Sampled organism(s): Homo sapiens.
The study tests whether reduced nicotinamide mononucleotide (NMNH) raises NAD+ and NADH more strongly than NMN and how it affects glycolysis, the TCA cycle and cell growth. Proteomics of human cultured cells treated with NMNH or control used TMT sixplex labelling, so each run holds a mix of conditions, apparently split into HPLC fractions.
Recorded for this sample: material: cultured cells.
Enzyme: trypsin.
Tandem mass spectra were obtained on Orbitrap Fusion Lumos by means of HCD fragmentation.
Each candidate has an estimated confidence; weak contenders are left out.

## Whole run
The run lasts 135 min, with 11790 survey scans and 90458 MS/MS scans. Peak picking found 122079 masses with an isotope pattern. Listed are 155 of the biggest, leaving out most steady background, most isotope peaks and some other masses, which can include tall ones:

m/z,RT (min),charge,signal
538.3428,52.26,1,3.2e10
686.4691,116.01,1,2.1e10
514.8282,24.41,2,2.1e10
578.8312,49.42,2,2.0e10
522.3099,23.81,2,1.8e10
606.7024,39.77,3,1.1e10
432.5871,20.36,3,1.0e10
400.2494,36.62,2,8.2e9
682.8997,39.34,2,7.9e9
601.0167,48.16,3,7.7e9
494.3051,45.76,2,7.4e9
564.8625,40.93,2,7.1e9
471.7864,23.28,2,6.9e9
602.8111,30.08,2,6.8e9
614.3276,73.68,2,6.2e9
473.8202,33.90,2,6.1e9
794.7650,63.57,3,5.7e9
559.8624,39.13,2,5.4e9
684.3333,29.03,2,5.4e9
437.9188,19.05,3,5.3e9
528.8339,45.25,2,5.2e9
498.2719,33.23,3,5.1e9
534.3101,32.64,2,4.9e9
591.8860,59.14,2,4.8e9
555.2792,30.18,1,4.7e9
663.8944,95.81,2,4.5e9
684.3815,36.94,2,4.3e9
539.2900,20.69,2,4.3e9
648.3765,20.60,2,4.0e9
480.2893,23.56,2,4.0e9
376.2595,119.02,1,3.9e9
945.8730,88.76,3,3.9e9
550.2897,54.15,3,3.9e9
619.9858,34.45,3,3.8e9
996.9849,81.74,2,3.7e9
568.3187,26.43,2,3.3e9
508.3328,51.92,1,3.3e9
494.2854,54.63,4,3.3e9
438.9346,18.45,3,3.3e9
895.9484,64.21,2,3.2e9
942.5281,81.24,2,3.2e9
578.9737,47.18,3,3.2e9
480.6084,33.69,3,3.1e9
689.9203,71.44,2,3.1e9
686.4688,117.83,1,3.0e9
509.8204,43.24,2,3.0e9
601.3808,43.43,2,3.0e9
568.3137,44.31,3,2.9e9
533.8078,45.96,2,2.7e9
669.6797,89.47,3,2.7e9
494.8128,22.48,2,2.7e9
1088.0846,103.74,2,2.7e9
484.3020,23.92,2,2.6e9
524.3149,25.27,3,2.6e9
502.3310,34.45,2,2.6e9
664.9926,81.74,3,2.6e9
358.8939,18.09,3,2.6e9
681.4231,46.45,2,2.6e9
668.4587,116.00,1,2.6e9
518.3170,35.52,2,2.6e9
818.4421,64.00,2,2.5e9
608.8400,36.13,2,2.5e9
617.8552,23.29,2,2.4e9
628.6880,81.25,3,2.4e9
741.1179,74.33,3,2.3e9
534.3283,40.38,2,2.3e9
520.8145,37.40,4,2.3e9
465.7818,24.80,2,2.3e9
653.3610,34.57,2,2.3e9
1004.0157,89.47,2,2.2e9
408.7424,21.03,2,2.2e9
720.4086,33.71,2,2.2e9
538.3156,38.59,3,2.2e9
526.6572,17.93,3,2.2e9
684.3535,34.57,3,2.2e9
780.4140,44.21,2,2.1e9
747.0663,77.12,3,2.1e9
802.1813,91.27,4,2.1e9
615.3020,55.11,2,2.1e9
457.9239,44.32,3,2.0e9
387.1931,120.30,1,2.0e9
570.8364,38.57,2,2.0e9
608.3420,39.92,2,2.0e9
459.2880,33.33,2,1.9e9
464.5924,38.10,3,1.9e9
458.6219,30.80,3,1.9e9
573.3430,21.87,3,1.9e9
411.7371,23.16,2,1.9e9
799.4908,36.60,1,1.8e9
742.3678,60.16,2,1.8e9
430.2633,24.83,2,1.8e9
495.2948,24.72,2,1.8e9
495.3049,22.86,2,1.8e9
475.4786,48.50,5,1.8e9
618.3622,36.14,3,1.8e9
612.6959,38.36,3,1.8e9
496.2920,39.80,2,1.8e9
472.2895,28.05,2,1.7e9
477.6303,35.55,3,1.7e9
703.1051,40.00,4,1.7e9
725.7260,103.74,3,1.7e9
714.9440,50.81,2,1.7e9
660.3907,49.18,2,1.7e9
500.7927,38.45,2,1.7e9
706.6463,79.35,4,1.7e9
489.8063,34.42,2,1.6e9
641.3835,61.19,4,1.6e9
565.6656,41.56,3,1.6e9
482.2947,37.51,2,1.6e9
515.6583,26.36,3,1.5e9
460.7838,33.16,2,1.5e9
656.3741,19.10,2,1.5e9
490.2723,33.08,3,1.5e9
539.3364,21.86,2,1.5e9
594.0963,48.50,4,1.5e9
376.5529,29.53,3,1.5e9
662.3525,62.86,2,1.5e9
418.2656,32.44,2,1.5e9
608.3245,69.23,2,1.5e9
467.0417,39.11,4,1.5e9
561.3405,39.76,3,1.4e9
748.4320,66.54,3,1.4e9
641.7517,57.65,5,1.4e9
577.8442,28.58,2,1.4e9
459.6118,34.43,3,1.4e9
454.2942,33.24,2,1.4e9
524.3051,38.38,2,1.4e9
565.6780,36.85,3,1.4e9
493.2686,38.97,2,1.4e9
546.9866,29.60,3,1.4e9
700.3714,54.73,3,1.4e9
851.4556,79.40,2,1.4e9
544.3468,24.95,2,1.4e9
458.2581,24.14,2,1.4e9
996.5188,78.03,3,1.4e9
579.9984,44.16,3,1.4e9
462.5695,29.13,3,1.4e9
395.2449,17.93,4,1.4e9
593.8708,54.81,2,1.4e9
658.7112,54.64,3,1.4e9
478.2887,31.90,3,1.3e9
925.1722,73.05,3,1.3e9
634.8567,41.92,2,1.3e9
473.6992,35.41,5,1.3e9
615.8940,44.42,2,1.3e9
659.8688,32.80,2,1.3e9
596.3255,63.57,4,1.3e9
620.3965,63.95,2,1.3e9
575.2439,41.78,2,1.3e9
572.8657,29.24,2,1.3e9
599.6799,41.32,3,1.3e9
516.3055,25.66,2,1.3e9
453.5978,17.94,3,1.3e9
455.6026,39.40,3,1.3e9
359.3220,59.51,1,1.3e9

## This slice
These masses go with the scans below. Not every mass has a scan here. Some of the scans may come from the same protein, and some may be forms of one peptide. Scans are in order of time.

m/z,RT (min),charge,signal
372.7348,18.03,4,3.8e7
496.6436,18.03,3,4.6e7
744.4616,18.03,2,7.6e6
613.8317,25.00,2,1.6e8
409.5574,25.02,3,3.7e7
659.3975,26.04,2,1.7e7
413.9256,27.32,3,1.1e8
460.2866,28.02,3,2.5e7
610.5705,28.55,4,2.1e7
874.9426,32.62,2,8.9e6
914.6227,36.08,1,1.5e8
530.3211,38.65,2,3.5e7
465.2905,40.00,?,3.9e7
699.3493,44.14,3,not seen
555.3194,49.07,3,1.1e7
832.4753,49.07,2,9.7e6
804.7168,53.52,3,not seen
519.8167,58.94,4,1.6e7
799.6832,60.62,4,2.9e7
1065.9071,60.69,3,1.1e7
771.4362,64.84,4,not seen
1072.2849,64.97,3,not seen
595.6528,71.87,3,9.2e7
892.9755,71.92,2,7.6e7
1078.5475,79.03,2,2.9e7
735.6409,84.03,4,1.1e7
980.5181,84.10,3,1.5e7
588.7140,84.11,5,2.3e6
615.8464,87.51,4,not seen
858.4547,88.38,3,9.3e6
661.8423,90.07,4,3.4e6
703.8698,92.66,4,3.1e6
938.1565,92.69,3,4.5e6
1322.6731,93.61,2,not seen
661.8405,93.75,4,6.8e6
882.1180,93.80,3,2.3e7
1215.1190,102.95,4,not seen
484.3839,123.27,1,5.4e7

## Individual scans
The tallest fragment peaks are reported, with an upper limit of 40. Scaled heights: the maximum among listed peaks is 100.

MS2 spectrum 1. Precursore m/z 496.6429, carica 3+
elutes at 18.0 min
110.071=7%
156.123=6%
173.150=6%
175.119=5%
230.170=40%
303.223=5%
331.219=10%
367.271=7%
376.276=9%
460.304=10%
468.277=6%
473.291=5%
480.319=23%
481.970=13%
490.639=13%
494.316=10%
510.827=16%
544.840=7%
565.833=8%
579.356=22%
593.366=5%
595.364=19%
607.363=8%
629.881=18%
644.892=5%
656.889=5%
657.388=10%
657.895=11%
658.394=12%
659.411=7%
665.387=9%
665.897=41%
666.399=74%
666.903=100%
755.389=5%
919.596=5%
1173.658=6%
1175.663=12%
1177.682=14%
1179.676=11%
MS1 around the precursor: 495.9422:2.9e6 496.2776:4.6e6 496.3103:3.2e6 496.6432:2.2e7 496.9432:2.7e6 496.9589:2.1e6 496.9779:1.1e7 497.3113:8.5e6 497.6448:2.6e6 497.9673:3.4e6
Peptide matches:
1) (tmt)-THTGEK(tmt)K(tmt) (99%)
Marked peaks:
376.276	y1
367.271	y2^2
919.596	y4
460.304	y4^2
510.827	y5^2
579.356	y6^2
331.219	b1
468.277	b2
755.389	b5
303.223	a1
490.639	precursor-H2O^3
110.071	immonium H
230.170	whole tag

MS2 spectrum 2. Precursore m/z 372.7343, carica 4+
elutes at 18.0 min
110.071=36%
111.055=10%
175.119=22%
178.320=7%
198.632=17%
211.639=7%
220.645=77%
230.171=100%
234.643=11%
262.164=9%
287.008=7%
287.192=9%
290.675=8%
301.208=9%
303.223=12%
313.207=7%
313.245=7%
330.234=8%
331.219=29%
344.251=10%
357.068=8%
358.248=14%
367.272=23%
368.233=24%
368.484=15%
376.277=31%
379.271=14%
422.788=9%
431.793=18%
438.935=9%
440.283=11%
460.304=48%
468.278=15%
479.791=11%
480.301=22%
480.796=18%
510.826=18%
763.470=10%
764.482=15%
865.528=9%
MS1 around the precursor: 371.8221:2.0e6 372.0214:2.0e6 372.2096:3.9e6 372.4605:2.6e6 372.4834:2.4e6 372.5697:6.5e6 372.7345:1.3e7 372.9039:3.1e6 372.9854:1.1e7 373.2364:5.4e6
Same neutral mass as scan 1, at another charge and at about the same time. The peaks in common include that scan's b1, b2, y1, y2^2, y4^2 and y5^2.
Peptide matches:
1) (tmt)-THTGEK(tmt)K(tmt) (99%)
Marked peaks:
376.277	y1
367.272	y2^2
431.793	y3^2
460.304	y4^2
510.826	y5^2
331.219	b1
468.278	b2
234.643	b2^2
422.788	y3-H2O^2
303.223	a1
440.283	a2
368.233	precursor-H2O^4
110.071	immonium H
230.171	whole tag
368.484	precursor-H2O^4 13C

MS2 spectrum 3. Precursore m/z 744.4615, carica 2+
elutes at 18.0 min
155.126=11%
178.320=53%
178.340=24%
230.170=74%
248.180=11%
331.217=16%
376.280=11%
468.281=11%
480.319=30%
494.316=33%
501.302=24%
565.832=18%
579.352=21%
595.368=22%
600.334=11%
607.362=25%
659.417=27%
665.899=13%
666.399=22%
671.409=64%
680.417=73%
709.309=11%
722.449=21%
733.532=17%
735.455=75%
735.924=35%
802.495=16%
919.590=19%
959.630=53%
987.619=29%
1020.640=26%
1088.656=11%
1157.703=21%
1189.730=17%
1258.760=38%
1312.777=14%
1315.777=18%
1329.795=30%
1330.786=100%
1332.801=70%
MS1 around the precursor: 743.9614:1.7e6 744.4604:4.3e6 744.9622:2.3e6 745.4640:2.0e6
The same neutral mass as scan 2, in a different charge state and at about the same time. Recurring here: scan 2's b1, b2 and y1.
Peptide matches:
1) (tmt)-THTGEK(tmt)K(tmt) (98%)
Marked peaks:
376.280	y1
733.532	y2
919.590	y4
1020.640	y5
1157.703	y6
579.352	y6^2
331.217	b1
468.281	b2
735.455	precursor-H2O^2
230.170	whole tag

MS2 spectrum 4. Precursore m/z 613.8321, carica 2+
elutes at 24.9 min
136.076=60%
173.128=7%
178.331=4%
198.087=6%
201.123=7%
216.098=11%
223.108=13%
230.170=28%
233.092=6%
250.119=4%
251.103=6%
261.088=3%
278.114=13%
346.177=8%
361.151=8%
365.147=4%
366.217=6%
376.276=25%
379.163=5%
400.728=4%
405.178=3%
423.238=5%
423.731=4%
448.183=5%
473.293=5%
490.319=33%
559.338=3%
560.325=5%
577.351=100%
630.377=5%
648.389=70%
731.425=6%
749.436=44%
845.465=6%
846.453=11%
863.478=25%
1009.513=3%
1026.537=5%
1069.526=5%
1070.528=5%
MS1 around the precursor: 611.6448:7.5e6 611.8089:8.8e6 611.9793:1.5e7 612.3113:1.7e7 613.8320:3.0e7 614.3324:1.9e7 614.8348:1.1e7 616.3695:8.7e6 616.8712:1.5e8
Peptide matches:
1) LSYNTASNK(tmt) (99%)
Marked peaks:
376.276	y1
490.319	y2
577.351	y3
648.389	y4
749.436	y5
863.478	y6
1026.537	y7
201.123	b2
473.293	y2-NH3
559.338	y3-H2O
560.325	y3-NH3
630.377	y4-H2O
731.425	y5-H2O
366.217	y5-H2O^2
845.465	y6-H2O
846.453	y6-NH3
423.238	y6-H2O^2
423.731	y6-NH3^2
1009.513	y7-NH3
346.177	b3-H2O
173.128	a2
198.087	int NT-H2O
216.098	int NT
223.108	int SY-CO
233.092	int SY-H2O
250.119	int YN-CO
251.103	int SY
278.114	int YN
361.151	int YNT-H2O
365.147	int SYN
379.163	int YNT
136.076	immonium Y
230.170	whole tag

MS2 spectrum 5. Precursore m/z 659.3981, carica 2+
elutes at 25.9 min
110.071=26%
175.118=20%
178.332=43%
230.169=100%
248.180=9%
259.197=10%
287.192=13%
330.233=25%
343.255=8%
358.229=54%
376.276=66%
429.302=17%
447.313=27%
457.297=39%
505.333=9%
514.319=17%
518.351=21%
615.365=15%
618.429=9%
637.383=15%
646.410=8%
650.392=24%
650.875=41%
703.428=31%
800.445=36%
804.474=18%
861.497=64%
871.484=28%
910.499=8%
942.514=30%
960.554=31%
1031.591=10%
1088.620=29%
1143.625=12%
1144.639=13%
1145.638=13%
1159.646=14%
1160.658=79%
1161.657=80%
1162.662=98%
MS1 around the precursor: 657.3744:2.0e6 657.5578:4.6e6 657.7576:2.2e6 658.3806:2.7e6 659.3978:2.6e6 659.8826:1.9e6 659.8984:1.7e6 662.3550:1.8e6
Peptide matches:
1) (tmt)-QVASGQAAK(tmt) (55%)
2) (tmt)-QAVSGQAAK(tmt) (20%)
3) something unlisted (25%)
Marked peaks, assuming the first:
376.276	y1
447.313	y2
518.351	y3
646.410	y4
703.428	y5
861.497	y7
358.229	b1
457.297	b2
615.365	b4
800.445	b6
871.484	b7
942.514	b8
330.233	a1
429.302	a2
650.392	precursor-H2O^2
230.169	whole tag

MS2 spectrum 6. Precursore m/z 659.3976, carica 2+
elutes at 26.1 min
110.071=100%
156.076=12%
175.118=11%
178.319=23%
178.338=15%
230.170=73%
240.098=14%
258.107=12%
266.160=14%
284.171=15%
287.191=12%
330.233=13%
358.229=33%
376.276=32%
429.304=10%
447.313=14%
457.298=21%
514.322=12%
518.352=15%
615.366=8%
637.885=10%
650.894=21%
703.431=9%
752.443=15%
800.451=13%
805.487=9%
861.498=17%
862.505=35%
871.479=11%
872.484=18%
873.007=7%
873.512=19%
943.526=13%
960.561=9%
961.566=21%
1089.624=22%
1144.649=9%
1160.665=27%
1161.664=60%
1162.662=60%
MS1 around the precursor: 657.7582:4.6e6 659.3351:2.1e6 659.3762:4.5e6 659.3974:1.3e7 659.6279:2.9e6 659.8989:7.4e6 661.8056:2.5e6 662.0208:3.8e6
Peptide matches:
1) (tmt)-QAVSGQAAK(tmt) (70%)
2) (tmt)-QVASGQAAK(tmt) (30%)
Marked peaks, assuming the first:
376.276	y1
447.313	y2
518.352	y3
703.431	y5
960.561	y8
358.229	b1
615.366	b4
800.451	b6
871.479	b7
429.304	y2-H2O
330.233	a1
230.170	whole tag

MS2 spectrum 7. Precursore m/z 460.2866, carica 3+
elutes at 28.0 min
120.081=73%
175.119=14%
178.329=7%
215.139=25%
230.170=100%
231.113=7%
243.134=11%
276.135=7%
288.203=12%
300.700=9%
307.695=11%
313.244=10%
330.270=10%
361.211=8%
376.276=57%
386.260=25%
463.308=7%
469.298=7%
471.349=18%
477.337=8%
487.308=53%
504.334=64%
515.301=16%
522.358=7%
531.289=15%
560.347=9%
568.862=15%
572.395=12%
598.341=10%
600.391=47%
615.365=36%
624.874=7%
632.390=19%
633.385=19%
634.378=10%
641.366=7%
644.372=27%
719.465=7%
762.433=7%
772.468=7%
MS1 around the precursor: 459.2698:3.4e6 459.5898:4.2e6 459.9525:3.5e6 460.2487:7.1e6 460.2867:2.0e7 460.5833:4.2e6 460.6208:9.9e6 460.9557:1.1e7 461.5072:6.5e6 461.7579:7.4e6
Peptide matches:
1) LEK(tmt)FQQK(tmt) (99%)
Marked peaks:
376.276	y1
504.334	y2
632.390	y3
568.862	y5^2
633.385	y6^2
243.134	b2
600.391	b3
300.700	b3^2
487.308	y2-NH3
615.365	y3-NH3
762.433	y4-NH3
560.347	y5-NH3^2
624.874	y6-NH3^2
215.139	a2
572.395	a3
276.135	int FQ
634.378	int EK(tmt)F
120.081	immonium F
230.170	whole tag

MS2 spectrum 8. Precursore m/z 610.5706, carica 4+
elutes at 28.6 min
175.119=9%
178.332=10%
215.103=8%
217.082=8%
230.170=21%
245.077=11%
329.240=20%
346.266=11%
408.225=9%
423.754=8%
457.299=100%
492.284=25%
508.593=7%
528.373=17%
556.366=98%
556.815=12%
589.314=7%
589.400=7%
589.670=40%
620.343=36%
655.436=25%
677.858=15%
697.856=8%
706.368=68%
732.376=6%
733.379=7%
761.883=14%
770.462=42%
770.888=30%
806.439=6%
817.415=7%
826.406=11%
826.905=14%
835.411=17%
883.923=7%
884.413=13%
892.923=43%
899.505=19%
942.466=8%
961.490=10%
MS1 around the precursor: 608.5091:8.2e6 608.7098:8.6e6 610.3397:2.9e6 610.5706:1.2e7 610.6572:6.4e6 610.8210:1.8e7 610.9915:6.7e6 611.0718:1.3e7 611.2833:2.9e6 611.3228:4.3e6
Peptide matches:
1) (tmt)-VQVVDEEGDQQHQEGK(tmt)R (99%)
Marked peaks:
175.119	y1
589.400	y3
423.754	y5^2
492.284	y6^2
620.343	y8^2
677.858	y9^2
706.368	y10^2
770.888	y11^2
835.411	y12^2
892.923	y13^2
942.466	y14^2
329.240	b1
457.299	b2
556.366	b3
655.436	b4
770.462	b5
899.505	b6
697.856	y10-NH3^2
761.883	y11-H2O^2
826.406	y12-H2O^2
826.905	y12-NH3^2
883.923	y13-H2O^2
884.413	y13-NH3^2
528.373	a3
215.103	int VD
217.082	int DE-CO
245.077	int DE
230.170	whole tag

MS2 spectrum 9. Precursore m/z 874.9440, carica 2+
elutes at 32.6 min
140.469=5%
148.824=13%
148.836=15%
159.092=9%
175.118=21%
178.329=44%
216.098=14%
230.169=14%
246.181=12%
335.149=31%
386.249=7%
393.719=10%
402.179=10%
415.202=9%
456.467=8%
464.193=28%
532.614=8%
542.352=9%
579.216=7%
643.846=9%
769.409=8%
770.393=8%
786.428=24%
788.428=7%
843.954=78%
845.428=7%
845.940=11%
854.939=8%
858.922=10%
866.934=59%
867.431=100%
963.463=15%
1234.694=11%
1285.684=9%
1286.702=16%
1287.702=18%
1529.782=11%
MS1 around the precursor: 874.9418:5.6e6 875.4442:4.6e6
Peptide matches:
1) (tmt)-GRVEDVVVSDEC(cam)R (99%)
Marked peaks:
175.118	y1
335.149	y2
464.193	y3
579.216	y4
963.463	y8
542.352	b3
786.428	b5
1285.684	b10
769.409	b5-NH3
230.169	whole tag

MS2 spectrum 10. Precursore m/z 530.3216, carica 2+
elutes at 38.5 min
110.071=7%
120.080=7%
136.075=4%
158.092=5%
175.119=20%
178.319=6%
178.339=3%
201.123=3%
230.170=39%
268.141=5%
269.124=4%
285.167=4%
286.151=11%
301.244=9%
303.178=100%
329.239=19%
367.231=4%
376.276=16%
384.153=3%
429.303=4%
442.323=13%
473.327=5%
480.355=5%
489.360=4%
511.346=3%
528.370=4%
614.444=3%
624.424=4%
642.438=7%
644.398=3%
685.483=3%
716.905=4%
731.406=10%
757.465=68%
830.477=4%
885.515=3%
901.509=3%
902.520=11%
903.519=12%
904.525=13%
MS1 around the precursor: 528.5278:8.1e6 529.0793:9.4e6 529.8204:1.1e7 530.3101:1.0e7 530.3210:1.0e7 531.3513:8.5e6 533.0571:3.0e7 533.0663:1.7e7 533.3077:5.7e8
Peptide matches:
1) (tmt)-VLSIDQR (95%)
Marked peaks:
175.119	y1
303.178	y2
731.406	y6
329.239	b1
442.323	b2
642.438	b4
757.465	b5
158.092	y1-NH3
285.167	y2-H2O
286.151	y2-NH3
511.346	b3-H2O
624.424	b4-H2O
301.244	a1
614.444	a4
201.123	int LS
230.170	whole tag

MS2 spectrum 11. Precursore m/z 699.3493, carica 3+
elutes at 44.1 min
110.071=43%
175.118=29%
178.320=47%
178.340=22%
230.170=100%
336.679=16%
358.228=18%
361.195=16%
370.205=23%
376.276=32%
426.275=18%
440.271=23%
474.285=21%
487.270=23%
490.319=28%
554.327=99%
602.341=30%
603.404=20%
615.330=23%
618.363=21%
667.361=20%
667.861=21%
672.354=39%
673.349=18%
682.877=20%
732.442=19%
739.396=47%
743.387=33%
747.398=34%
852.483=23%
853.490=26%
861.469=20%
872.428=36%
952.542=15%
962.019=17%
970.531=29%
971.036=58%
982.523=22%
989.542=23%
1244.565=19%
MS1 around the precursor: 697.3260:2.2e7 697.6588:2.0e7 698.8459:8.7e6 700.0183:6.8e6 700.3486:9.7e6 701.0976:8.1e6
Peptide matches:
1) (tmt)-QEQGAENEELHQLWR (99%)
Marked peaks:
175.118	y1
361.195	y2
474.285	y3
602.341	y4
739.396	y5
370.205	y5^2
852.483	y6
358.228	b1
487.270	b2
615.330	b3
672.354	b4
743.387	b5
872.428	b6
1244.565	b9
110.071	immonium H
230.170	whole tag

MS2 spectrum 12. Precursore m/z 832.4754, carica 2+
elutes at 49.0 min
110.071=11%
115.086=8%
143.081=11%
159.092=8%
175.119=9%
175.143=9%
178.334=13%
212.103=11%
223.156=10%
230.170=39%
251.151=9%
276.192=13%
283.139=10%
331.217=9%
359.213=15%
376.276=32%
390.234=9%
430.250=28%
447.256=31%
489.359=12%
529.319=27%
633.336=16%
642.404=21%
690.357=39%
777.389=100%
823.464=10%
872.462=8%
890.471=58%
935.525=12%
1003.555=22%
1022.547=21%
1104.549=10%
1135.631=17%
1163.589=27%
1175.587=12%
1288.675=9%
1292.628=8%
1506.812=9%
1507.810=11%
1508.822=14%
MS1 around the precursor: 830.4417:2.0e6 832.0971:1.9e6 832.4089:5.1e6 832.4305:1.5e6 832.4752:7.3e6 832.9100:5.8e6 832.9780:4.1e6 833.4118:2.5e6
Peptide matches:
1) (tmt)-EAVLSC(cam)SQALK(tmt) (99%)
Marked peaks:
376.276	y1
489.359	y2
935.525	y6
1022.547	y7
1135.631	y8
359.213	b1
430.250	b2
529.319	b3
642.404	b4
1104.549	b8
1175.587	b9
1288.675	b10
331.217	a1
823.464	precursor-H2O^2
230.170	whole tag

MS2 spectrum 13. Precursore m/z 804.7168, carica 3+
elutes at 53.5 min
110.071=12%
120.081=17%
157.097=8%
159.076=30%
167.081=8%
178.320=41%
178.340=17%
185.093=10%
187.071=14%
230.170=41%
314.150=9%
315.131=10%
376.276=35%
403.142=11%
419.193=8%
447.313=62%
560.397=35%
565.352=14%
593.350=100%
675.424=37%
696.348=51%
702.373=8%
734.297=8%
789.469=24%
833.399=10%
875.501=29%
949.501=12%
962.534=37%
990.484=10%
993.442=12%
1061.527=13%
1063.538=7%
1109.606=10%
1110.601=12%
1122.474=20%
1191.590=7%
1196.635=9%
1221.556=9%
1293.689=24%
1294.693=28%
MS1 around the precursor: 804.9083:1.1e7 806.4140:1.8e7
Peptide matches:
1) (tmt)-YK(lac)PVC(cam)NQVEC(cam)HPYFNR (75%)
2) something unlisted (25%)
Marked peaks:
696.348	y5
833.399	y6
993.442	y7
1122.474	y8
1221.556	y9
593.350	b2
789.469	b4
949.501	b5
1063.538	b6
1191.590	b7
565.352	a2
403.142	int C(cam)NQ
110.071	immonium H
120.081	immonium F
230.170	whole tag

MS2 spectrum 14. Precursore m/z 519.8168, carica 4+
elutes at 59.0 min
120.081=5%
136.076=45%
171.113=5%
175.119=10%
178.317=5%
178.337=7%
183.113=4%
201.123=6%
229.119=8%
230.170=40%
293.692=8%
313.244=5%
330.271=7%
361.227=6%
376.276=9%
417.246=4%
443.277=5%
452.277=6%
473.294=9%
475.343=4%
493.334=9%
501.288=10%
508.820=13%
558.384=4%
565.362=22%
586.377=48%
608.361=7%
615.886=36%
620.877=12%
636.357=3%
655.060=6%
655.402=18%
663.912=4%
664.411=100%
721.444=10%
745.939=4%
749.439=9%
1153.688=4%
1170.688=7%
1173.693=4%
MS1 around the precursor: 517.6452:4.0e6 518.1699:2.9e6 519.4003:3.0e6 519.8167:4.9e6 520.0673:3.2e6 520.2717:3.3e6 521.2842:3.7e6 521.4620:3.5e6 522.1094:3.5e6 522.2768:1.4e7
Peptide matches:
1) LDK(tmt)YPTLLK(tmt)ELER (99%)
Marked peaks:
175.119	y1
417.246	y3
452.277	y5^2
508.820	y6^2
565.362	y7^2
615.886	y8^2
664.411	y9^2
443.277	y9^3
745.939	y10^2
655.060	y12^3
229.119	b2
586.377	b3
293.692	b3^2
749.439	b4
655.402	y9-H2O^2
201.123	a2
558.384	a3
721.444	a4
473.294	int DK(tmt)
636.357	int DK(tmt)Y
136.076	immonium Y
230.170	whole tag

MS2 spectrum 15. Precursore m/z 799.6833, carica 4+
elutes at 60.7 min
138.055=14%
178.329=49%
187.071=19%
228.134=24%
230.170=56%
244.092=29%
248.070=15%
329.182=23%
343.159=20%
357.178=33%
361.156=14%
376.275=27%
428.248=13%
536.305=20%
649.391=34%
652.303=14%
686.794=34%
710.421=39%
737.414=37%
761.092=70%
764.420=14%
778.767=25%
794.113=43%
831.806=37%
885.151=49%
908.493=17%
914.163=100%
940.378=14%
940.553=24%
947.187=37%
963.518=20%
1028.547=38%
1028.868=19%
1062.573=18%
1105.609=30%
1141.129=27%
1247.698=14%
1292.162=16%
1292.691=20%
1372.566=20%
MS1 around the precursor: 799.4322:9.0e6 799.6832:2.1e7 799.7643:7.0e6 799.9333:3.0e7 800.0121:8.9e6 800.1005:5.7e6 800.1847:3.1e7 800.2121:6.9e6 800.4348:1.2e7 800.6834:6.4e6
Peptide matches:
1) LGGEVSC(cam)LVAGTK(tmt)C(cam)DK(tmt)VAQDLC(cam)K(tmt) (99%)
Marked peaks:
376.275	y1
536.305	y2
649.391	y3
764.420	y4
963.518	y6
1062.573	y7
710.421	y8^2
1105.609	y13^2
737.414	y13^3
1141.129	y14^2
761.092	y14^3
794.113	y15^3
831.806	y16^3
885.151	y17^3
914.163	y18^3
947.187	y19^3
228.134	b3
357.178	b4
329.182	a4
187.071	int GE
244.092	int QD
248.070	int SC(cam)
343.159	int GGEV
361.156	int SC(cam)L
230.170	whole tag

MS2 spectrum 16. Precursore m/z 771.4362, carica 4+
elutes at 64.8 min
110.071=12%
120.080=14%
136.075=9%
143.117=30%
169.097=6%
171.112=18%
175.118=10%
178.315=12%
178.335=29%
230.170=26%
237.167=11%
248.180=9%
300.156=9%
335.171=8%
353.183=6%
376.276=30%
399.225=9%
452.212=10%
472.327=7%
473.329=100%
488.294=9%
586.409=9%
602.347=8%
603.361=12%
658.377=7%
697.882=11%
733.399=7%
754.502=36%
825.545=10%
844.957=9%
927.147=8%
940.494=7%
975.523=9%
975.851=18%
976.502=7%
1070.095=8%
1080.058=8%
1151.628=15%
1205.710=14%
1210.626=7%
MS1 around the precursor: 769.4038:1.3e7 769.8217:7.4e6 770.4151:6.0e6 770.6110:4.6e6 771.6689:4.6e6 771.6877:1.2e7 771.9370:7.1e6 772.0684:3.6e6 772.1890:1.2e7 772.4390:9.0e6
Peptide matches:
1) AVLGEVVLYSGARPLSHQPGPEAPALPK(tmt) (90%)
Marked peaks:
376.276	y1
473.329	y2
237.167	y2^2
586.409	y3
754.502	y5
825.545	y6
1205.710	y10
603.361	y10^2
1070.095	y19^2
1151.628	y20^2
171.112	b2
658.377	b13^2
697.882	b14-H2O^2
143.117	a2
169.097	int AP
300.156	int LGE
399.225	int VLGE
452.212	int PGPEA
110.071	immonium H
136.075	immonium Y
230.170	whole tag

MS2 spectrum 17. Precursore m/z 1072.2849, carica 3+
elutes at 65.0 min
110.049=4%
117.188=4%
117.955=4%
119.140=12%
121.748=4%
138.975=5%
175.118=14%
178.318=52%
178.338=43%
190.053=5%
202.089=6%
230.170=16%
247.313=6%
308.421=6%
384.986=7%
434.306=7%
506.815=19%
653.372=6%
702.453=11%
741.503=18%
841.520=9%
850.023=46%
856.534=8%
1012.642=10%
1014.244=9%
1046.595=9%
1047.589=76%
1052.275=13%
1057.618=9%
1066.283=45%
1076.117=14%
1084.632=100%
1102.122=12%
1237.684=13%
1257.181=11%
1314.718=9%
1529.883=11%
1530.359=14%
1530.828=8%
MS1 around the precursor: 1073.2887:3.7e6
Peptide matches: none found

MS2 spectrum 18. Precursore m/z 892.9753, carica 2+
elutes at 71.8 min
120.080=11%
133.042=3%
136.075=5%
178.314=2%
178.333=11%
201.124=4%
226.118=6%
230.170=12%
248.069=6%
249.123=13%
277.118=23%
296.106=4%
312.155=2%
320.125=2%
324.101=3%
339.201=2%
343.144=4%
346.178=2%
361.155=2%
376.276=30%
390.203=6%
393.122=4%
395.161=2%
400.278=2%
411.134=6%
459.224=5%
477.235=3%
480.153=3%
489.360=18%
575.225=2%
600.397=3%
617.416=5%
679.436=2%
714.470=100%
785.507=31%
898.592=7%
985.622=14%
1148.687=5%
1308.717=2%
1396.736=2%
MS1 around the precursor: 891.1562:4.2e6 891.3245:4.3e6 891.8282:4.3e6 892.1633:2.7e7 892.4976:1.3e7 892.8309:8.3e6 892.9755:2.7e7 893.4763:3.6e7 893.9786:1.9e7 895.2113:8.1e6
Peptide matches:
1) FELSC(cam)YSLAPQIK(tmt) (99%)
Marked peaks:
376.276	y1
489.360	y2
617.416	y3
714.470	y4
785.507	y5
898.592	y6
985.622	y7
1148.687	y8
1308.717	y9
277.118	b2
390.203	b3
477.235	b4
600.397	y3-NH3
459.224	b4-H2O
249.123	a2
201.124	int LS
226.118	int PQ
248.069	int SC(cam)
296.106	int C(cam)Y-CO
324.101	int C(cam)Y
339.201	int PQI
343.144	int LSC(cam)-H2O
361.155	int LSC(cam)
393.122	int SC(cam)Y-H2O
411.134	int SC(cam)Y
120.080	immonium F
133.042	immonium C(cam)
136.075	immonium Y
230.170	whole tag

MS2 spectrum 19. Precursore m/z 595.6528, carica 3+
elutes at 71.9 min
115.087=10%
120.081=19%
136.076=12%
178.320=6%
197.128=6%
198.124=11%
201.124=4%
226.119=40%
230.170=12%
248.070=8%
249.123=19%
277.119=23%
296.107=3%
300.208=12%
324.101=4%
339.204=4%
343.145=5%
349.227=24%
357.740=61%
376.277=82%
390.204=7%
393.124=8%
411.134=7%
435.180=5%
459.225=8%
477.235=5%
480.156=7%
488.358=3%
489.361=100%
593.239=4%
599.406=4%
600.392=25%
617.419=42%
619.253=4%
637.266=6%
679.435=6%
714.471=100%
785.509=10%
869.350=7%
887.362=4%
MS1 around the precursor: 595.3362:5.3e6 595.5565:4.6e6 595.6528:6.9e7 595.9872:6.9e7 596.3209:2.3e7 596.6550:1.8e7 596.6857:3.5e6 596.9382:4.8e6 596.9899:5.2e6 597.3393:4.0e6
The same neutral mass as scan 18, in a different charge state and at about the same time. Recurring here: that scan's b2, b3, b4, y1, y2, y3, y4 and y5.
Peptide matches:
1) FELSC(cam)YSLAPQIK(tmt) (99%)
Marked peaks:
376.277	y1
489.361	y2
617.419	y3
714.471	y4
357.740	y4^2
785.509	y5
277.119	b2
390.204	b3
477.235	b4
637.266	b5
887.362	b7
599.406	y3-H2O
600.392	y3-NH3
349.227	y4-NH3^2
459.225	b4-H2O
619.253	b5-H2O
869.350	b7-H2O
249.123	a2
198.124	int PQ-CO
201.124	int LS
226.119	int PQ
248.070	int SC(cam)
296.107	int C(cam)Y-CO
324.101	int C(cam)Y
339.204	int PQI
393.124	int SC(cam)Y-H2O
411.134	int SC(cam)Y
120.081	immonium F
136.076	immonium Y
230.170	whole tag

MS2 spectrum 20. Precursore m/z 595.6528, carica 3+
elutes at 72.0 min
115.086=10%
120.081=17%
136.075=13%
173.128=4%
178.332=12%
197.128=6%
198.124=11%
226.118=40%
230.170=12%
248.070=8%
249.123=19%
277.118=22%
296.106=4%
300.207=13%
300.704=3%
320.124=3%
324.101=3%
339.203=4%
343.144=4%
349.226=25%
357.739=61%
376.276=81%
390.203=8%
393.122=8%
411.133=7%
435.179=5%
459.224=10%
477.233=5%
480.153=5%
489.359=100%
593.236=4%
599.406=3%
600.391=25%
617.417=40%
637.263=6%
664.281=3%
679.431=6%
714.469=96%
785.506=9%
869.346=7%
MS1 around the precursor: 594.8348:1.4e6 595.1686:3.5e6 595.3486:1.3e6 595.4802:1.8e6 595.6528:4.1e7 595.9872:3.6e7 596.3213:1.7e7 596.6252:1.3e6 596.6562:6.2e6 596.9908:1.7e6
The same precursor as scan 19 and at about the same time. The peaks in common include scan 19's b4, b5, y1, y2, y3, y4, y4^2 and y5.
Peptide matches:
1) FELSC(cam)YSLAPQIK(tmt) (99%)
Marked peaks:
376.276	y1
489.359	y2
617.417	y3
714.469	y4
357.739	y4^2
785.506	y5
277.118	b2
390.203	b3
477.233	b4
637.263	b5
599.406	y3-H2O
600.391	y3-NH3
349.226	y4-NH3^2
459.224	b4-H2O
869.346	b7-H2O
249.123	a2
198.124	int PQ-CO
226.118	int PQ
248.070	int SC(cam)
296.106	int C(cam)Y-CO
324.101	int C(cam)Y
339.203	int PQI
393.122	int SC(cam)Y-H2O
411.133	int SC(cam)Y
120.081	immonium F
136.075	immonium Y
230.170	whole tag

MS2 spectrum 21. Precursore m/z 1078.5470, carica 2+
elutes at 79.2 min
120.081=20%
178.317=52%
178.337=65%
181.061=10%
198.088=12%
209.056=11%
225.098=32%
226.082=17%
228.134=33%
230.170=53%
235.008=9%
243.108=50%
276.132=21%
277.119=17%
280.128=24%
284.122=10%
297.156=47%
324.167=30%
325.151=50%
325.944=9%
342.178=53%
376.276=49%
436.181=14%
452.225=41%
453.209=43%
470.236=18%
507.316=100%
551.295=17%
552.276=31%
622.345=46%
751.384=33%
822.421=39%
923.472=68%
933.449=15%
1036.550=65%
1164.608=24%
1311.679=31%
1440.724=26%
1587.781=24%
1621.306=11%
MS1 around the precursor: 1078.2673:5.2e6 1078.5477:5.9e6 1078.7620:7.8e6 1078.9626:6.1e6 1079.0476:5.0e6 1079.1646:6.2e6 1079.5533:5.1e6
Peptide matches:
1) QNVQVFEFQLTAEDMK(tmt) (99%)
Marked peaks:
376.276	y1
507.316	y2
622.345	y3
751.384	y4
822.421	y5
923.472	y6
1036.550	y7
1164.608	y8
1311.679	y9
1440.724	y10
1587.781	y11
243.108	b2
342.178	b3
470.236	b4
225.098	b2-H2O
226.082	b2-NH3
324.167	b3-H2O
325.151	b3-NH3
452.225	b4-H2O
453.209	b4-NH3
551.295	b5-H2O
552.276	b5-NH3
228.134	int VQ
276.132	int FQ
277.119	int FE
120.081	immonium F
230.170	whole tag

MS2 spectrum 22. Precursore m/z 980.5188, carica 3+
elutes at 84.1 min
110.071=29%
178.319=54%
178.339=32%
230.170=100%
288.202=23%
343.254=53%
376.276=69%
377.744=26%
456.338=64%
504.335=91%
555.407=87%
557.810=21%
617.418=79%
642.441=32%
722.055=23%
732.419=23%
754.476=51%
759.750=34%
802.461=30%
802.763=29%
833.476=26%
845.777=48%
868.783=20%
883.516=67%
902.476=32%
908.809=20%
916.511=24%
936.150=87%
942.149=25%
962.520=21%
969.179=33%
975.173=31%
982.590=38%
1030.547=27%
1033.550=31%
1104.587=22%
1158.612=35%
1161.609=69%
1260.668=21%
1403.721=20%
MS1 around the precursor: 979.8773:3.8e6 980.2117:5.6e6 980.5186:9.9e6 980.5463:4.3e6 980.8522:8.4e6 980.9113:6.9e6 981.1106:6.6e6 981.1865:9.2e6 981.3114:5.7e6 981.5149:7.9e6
Peptide matches:
1) (tmt)-ILVSC(cam)NNQQDLQEWVEHLQK(tmt) (99%)
Marked peaks:
376.276	y1
504.335	y2
617.418	y3
754.476	y4
377.744	y4^2
883.516	y5
982.590	y6
343.254	b1
456.338	b2
555.407	b3
642.441	b4
802.461	b5
916.511	b6
1030.547	b7
1158.612	b8
110.071	immonium H
230.170	whole tag

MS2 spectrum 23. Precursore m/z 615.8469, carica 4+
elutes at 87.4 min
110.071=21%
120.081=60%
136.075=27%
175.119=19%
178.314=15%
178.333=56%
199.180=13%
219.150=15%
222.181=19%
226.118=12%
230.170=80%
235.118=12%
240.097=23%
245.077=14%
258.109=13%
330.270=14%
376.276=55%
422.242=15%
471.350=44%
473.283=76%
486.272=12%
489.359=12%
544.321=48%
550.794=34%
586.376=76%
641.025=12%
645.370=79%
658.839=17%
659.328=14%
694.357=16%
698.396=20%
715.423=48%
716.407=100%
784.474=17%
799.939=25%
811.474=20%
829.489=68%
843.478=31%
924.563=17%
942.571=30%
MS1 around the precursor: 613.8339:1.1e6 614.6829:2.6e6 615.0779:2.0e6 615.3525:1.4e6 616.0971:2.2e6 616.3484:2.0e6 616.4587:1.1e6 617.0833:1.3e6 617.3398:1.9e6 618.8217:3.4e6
Peptide matches:
1) K(tmt)LDEQQEFSAIILATAGLQR (99%)
Marked peaks:
175.119	y1
473.283	y4
544.321	y5
645.370	y6
716.407	y7
829.489	y8
942.571	y9
471.350	b2
586.376	b3
715.423	b4
843.478	b5
422.242	b5^2
486.272	b6^2
550.794	b7^2
811.474	y8-H2O
924.563	y9-H2O
698.396	b4-NH3
658.839	b9-H2O^2
659.328	b9-NH3^2
694.357	b10-H2O^2
330.270	a1
240.097	int EQ-H2O
245.077	int DE
258.109	int EQ
120.081	immonium F
230.170	whole tag

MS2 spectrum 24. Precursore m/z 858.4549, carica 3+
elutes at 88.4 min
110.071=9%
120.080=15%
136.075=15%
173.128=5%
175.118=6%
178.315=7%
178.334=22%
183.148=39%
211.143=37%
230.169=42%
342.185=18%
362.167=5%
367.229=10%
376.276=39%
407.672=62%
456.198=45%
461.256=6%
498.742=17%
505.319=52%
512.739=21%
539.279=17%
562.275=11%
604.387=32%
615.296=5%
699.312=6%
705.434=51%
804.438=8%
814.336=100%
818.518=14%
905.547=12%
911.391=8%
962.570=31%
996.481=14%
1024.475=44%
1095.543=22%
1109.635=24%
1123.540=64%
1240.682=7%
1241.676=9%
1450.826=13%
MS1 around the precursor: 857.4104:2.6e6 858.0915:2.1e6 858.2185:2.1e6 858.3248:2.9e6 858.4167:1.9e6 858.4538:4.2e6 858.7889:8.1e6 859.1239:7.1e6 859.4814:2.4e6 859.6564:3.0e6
Peptide matches:
1) (tmt)-HGDC(cam)DPLVPLMFGSLTVEK(tmt) (99%)
Marked peaks:
376.276	y1
505.319	y2
604.387	y3
705.434	y4
818.518	y5
905.547	y6
962.570	y7
1109.635	y8
1240.682	y9
1450.826	y11
367.229	b1
539.279	b3
699.312	b4
814.336	b5
407.672	b5^2
911.391	b6
456.198	b6^2
1024.475	b7
512.739	b7^2
1123.540	b8
562.275	b8^2
996.481	a7
1095.543	a8
183.148	int PL-CO
211.143	int PL
342.185	int PLM
110.071	immonium H
120.080	immonium F
230.169	whole tag
1241.676	y9 13C

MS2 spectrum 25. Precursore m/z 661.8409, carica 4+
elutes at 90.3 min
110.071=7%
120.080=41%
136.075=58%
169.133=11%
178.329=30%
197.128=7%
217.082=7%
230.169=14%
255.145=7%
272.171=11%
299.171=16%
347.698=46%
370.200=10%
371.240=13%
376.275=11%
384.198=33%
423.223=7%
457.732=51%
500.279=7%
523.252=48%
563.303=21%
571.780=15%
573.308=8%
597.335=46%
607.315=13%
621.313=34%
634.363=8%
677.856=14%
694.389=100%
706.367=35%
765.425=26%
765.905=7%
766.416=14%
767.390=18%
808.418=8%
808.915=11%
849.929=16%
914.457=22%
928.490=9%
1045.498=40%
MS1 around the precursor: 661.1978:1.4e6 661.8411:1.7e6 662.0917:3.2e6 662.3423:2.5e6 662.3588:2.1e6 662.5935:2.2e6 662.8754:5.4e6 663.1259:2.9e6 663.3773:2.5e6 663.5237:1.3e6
Peptide matches:
1) (tmt)-LN(deam)DGHFMPVLGFGTYAPPEVPR (95%)
Marked peaks:
272.171	y2
371.240	y3
500.279	y4
597.335	y5
299.171	y5^2
694.389	y6
347.698	y6^2
765.425	y7
928.490	y8
573.308	b3
767.390	b5
384.198	b5^2
914.457	b6
457.732	b6^2
1045.498	b7
523.252	b7^2
571.780	b8^2
621.313	b9^2
677.856	b10^2
706.367	b11^2
808.418	b13^2
255.145	y2-NH3
849.929	b14-H2O^2
169.133	int PV-CO
197.128	int PV
423.223	int PPEV
110.071	immonium H
120.080	immonium F
136.075	immonium Y
230.169	whole tag
808.915	b13^2 13C

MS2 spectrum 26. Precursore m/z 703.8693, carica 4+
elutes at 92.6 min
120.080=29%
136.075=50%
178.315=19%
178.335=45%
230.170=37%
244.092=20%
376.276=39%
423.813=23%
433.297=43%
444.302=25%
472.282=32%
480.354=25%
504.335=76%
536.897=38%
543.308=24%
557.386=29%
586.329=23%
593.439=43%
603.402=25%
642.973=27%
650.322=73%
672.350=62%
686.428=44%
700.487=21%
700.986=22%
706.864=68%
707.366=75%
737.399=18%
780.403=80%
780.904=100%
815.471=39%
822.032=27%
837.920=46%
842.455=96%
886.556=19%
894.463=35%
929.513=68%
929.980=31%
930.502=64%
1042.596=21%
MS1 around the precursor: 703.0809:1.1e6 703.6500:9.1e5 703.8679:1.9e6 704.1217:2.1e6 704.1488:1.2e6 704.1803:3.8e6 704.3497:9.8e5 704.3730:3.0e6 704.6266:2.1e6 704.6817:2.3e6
Peptide matches:
1) (tmt)-DGTTHQTSLELFMYLNEVAGK(tmt) (90%)
Marked peaks:
376.276	y1
433.297	y2
504.335	y3
603.402	y4
650.322	b10^2
706.864	b11^2
780.403	b12^2
120.080	immonium F
136.075	immonium Y
230.170	whole tag
707.366	b11^2 13C
780.904	b12^2 13C
Likely interfering peptide: (tmt)-TILEENIQDQDVLLLIK(tmt)K(tmt)/4 at m/z 703.93, with b2 444.302, b3 557.386, b4 686.428, b5 815.471, b6 929.513, b7 1042.596

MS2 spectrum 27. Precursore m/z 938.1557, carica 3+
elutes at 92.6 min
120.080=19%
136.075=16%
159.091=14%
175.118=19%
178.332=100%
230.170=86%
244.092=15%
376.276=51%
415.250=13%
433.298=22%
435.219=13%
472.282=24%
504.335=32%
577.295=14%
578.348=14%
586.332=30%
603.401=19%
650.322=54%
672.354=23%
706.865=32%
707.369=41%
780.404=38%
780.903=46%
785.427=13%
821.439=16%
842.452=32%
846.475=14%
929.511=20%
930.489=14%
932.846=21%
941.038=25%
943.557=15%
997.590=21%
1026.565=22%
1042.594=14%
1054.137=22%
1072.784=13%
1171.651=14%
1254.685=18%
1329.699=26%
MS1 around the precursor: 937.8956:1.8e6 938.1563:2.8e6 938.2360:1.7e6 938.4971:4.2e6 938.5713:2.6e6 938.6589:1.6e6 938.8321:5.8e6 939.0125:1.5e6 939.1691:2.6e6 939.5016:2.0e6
The same neutral mass as scan 26, at another charge and at about the same time. The peaks in common include scan 26's b10^2, b11^2, b12^2, y1, y2, y3 and y4.
Peptide matches:
1) (tmt)-DGTTHQTSLELFMYLNEVAGK(tmt) (90%)
Marked peaks:
376.276	y1
433.298	y2
504.335	y3
603.401	y4
846.475	y6
435.219	b6^2
650.322	b10^2
706.865	b11^2
780.404	b12^2
577.295	b9-NH3^2
120.080	immonium F
136.075	immonium Y
230.170	whole tag
707.369	b11^2 13C
780.903	b12^2 13C
Likely interfering peptide: (tmt)-ANQELGLALDSWDLDFYTK(tmt)R/3 at m/z 938.50, with y1 175.118, b2 415.250, b4 672.354, b6 842.452, y5 943.557, b10 1254.685

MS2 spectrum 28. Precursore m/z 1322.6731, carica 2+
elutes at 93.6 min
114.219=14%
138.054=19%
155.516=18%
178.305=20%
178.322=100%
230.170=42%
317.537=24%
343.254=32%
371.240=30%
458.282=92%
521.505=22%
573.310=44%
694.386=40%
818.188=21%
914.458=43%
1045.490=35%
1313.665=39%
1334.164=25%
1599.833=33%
The same neutral mass as scan 25, at another charge, but 3 min later. The peaks in common include scan 25's b3, b6, b7, y3 and y6.
Peptide matches:
1) (tmt)-LN(deam)DGHFMPVLGFGTYAPPEVPR (90%)
Marked peaks:
371.240	y3
694.386	y6
1599.833	y15
343.254	b1
458.282	b2
573.310	b3
914.458	b6
1045.490	b7
1313.665	precursor-H2O^2
230.170	whole tag

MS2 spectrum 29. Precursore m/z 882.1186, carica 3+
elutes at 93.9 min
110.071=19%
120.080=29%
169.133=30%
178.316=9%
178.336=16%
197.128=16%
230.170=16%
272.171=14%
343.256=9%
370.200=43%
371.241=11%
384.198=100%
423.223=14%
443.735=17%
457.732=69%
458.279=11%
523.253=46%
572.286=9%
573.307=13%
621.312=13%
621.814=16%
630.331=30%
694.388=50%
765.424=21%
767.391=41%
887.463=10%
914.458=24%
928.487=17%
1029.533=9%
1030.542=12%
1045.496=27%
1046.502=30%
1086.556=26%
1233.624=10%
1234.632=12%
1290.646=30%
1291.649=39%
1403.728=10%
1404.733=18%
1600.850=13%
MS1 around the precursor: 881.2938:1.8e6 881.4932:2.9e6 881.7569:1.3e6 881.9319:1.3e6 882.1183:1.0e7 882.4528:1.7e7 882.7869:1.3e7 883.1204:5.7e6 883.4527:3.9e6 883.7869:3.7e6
Same neutral mass as scan 25, in a different charge state, but 4 min later. Shared peaks include that scan's b7, b7^2, b9^2, y2, y3, y6, y7 and y8.
Peptide matches:
1) (tmt)-LN(deam)DGHFMPVLGFGTYAPPEVPR (99%)
Marked peaks:
272.171	y2
371.241	y3
694.388	y6
765.424	y7
928.487	y8
1029.533	y9
1086.556	y10
1233.624	y11
1290.646	y12
1403.728	y13
343.256	b1
458.279	b2
573.307	b3
630.331	b4
767.391	b5
384.198	b5^2
914.458	b6
457.732	b6^2
1045.496	b7
523.253	b7^2
621.312	b9^2
169.133	int PV-CO
197.128	int PV
423.223	int PPEV
110.071	immonium H
120.080	immonium F
230.170	whole tag
621.814	b9^2 13C
1046.502	b7 13C
1234.632	y11 13C
1291.649	y12 13C

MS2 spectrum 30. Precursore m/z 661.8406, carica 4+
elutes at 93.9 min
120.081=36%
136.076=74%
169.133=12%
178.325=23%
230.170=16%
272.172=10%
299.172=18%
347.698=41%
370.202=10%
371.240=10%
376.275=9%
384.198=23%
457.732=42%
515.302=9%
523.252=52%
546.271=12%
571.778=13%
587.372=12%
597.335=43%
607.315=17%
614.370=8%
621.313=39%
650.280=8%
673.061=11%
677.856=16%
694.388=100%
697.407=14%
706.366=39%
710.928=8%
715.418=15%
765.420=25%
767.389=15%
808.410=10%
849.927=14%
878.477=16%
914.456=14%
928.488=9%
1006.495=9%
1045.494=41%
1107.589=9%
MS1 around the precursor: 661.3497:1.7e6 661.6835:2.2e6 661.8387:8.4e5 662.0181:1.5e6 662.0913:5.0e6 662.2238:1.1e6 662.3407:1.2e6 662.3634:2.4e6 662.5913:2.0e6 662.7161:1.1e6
Same neutral mass as scan 29, in a different charge state and at about the same time. Recurring here: scan 29's b7, b7^2, b9^2, y2, y3, y6, y7 and y8.
Peptide matches:
1) (tmt)-LN(deam)DGHFMPVLGFGTYAPPEVPR (90%)
Marked peaks:
272.172	y2
371.240	y3
597.335	y5
299.172	y5^2
694.388	y6
347.698	y6^2
765.420	y7
928.488	y8
767.389	b5
384.198	b5^2
914.456	b6
457.732	b6^2
1045.494	b7
523.252	b7^2
571.778	b8^2
621.313	b9^2
677.856	b10^2
706.366	b11^2
808.410	b13^2
849.927	b14-H2O^2
120.081	immonium F
136.076	immonium Y
230.170	whole tag

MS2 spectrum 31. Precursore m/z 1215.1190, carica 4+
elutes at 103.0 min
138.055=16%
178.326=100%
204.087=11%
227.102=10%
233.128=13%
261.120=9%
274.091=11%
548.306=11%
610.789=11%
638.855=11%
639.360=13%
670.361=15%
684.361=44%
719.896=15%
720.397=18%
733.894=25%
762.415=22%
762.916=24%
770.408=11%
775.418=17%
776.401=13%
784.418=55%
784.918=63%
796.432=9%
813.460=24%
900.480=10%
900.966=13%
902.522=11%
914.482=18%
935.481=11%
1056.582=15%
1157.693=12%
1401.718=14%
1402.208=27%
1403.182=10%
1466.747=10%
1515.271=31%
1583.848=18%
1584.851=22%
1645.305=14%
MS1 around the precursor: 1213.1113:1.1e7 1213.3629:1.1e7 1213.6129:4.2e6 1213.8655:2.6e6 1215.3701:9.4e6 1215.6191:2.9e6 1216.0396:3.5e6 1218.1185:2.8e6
Peptide matches:
1) (tmt)-RMPQAPPSLC(cam)VTPYPEPSEC(cam)SWK(tmt)DPEAEAALELALSITR picked at isotope +2 (60%)
2) something unlisted (40%)
Marked peaks:
902.522	y8
1157.693	y11
1583.848	y15
1401.718	y23^2
813.460	b5
684.361	b10^2
733.894	b11^2
784.418	b12^2
914.482	b14^2
796.432	b5-NH3
775.418	b12-H2O^2
784.918	b12^2 13C
1584.851	y15 13C

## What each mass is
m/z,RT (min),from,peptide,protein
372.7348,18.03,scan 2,(tmt)-THTGEK(tmt)K(tmt),SP3 (or a close relative)
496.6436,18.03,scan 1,(tmt)-THTGEK(tmt)K(tmt),SP3 (or a close relative)
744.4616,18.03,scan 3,(tmt)-THTGEK(tmt)K(tmt),SP3 (or a close relative)
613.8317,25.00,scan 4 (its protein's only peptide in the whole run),LSYNTASNK(tmt),RPL34 (rests on one peptide)
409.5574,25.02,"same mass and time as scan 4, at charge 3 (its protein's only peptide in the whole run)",LSYNTASNK(tmt),RPL34 (rests on one peptide)
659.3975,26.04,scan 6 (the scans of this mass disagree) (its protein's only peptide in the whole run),(tmt)-QAVSGQAAK(tmt) (uncertain),"MAP6, if the peptide is right (rests on one peptide)"
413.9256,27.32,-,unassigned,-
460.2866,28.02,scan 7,LEK(tmt)FQQK(tmt),VARS1
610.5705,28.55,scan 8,(tmt)-VQVVDEEGDQQHQEGK(tmt)R,SP3
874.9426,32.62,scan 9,(tmt)-GRVEDVVVSDEC(cam)R,GNPNAT1
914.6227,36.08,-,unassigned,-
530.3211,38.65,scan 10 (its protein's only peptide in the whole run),(tmt)-VLSIDQR,ZBTB8OS (rests on one peptide)
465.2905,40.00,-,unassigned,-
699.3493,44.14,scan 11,(tmt)-QEQGAENEELHQLWR,SKIC3
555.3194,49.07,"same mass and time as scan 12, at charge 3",(tmt)-EAVLSC(cam)SQALK(tmt),SKIC3
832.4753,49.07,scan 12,(tmt)-EAVLSC(cam)SQALK(tmt),SKIC3
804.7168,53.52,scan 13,(tmt)-YK(lac)PVC(cam)NQVEC(cam)HPYFNR (uncertain),"AKR1C3, if the peptide is right"
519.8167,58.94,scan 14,LDK(tmt)YPTLLK(tmt)ELER,ARHGEF7
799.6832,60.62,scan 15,LGGEVSC(cam)LVAGTK(tmt)C(cam)DK(tmt)VAQDLC(cam)K(tmt),ETFA
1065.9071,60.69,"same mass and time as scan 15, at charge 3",LGGEVSC(cam)LVAGTK(tmt)C(cam)DK(tmt)VAQDLC(cam)K(tmt),ETFA
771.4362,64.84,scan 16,AVLGEVVLYSGARPLSHQPGPEAPALPK(tmt),VARS1
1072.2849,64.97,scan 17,unassigned,-
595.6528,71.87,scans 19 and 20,FELSC(cam)YSLAPQIK(tmt),ASS1
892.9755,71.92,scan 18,FELSC(cam)YSLAPQIK(tmt),ASS1
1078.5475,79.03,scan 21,QNVQVFEFQLTAEDMK(tmt),AKR1C3
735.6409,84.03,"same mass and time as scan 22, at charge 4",(tmt)-ILVSC(cam)NNQQDLQEWVEHLQK(tmt),ARHGEF7
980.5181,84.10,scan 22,(tmt)-ILVSC(cam)NNQQDLQEWVEHLQK(tmt),ARHGEF7
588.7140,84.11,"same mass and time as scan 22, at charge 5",(tmt)-ILVSC(cam)NNQQDLQEWVEHLQK(tmt),ARHGEF7
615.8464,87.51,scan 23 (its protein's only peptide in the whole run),K(tmt)LDEQQEFSAIILATAGLQR,HMBS (rests on one peptide)
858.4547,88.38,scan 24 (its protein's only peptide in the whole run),(tmt)-HGDC(cam)DPLVPLMFGSLTVEK(tmt),LYPLA1 (rests on one peptide)
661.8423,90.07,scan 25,(tmt)-LN(deam)DGHFMPVLGFGTYAPPEVPR,AKR1C3 (or a close relative)
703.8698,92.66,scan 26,(tmt)-DGTTHQTSLELFMYLNEVAGK(tmt),ASS1
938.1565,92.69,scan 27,(tmt)-DGTTHQTSLELFMYLNEVAGK(tmt),ASS1
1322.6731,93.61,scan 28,(tmt)-LN(deam)DGHFMPVLGFGTYAPPEVPR,AKR1C3 (or a close relative)
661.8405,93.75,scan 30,(tmt)-LN(deam)DGHFMPVLGFGTYAPPEVPR,AKR1C3 (or a close relative)
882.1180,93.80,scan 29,(tmt)-LN(deam)DGHFMPVLGFGTYAPPEVPR,AKR1C3 (or a close relative)
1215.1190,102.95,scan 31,(tmt)-RMPQAPPSLC(cam)VTPYPEPSEC(cam)SWK(tmt)DPEAEAALELALSITR picked at isotope +2 (uncertain),"VARS1, if the peptide is right"
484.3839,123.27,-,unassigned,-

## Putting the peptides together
- Scans 1, 2, 3 and 8: 2 peptides of Transcription factor Sp3 (SP3, Q02447). These scans cover residues 578-594 and 674-680 of its 781 residues. 1 of the peptides could also come from a close relative.
- Scans 7 and 16: 2 peptides of Valine--tRNA ligase (VARS1, P26640). These scans cover residues 202-229 and 244-250 of its 1264 residues. Scan 31 may belong here too.
- Scans 11 and 12: 2 peptides of Superkiller complex protein 3 (SKIC3, Q6PGP7). These scans cover residues 147-161 and 324-334 of its 1564 residues.
- Scans 14 and 22: 2 peptides of Rho guanine nucleotide exchange factor 7 (ARHGEF7, Q14155). These scans cover residues 410-422 and 556-575 of its 803 residues.
- Scans 18, 19, 20, 26 and 27: 2 peptides of Argininosuccinate synthase (ASS1, P00966). These scans cover residues 128-140 and 240-260 of its 412 residues.
- Scans 21, 25, 28, 29 and 30: 2 peptides of Aldo-keto reductase family 1 member C3 (AKR1C3, P42330). These scans cover residues 10-31 and 279-294 of its 323 residues. 1 of the peptides could also come from a close relative. Scan 13 may belong here too.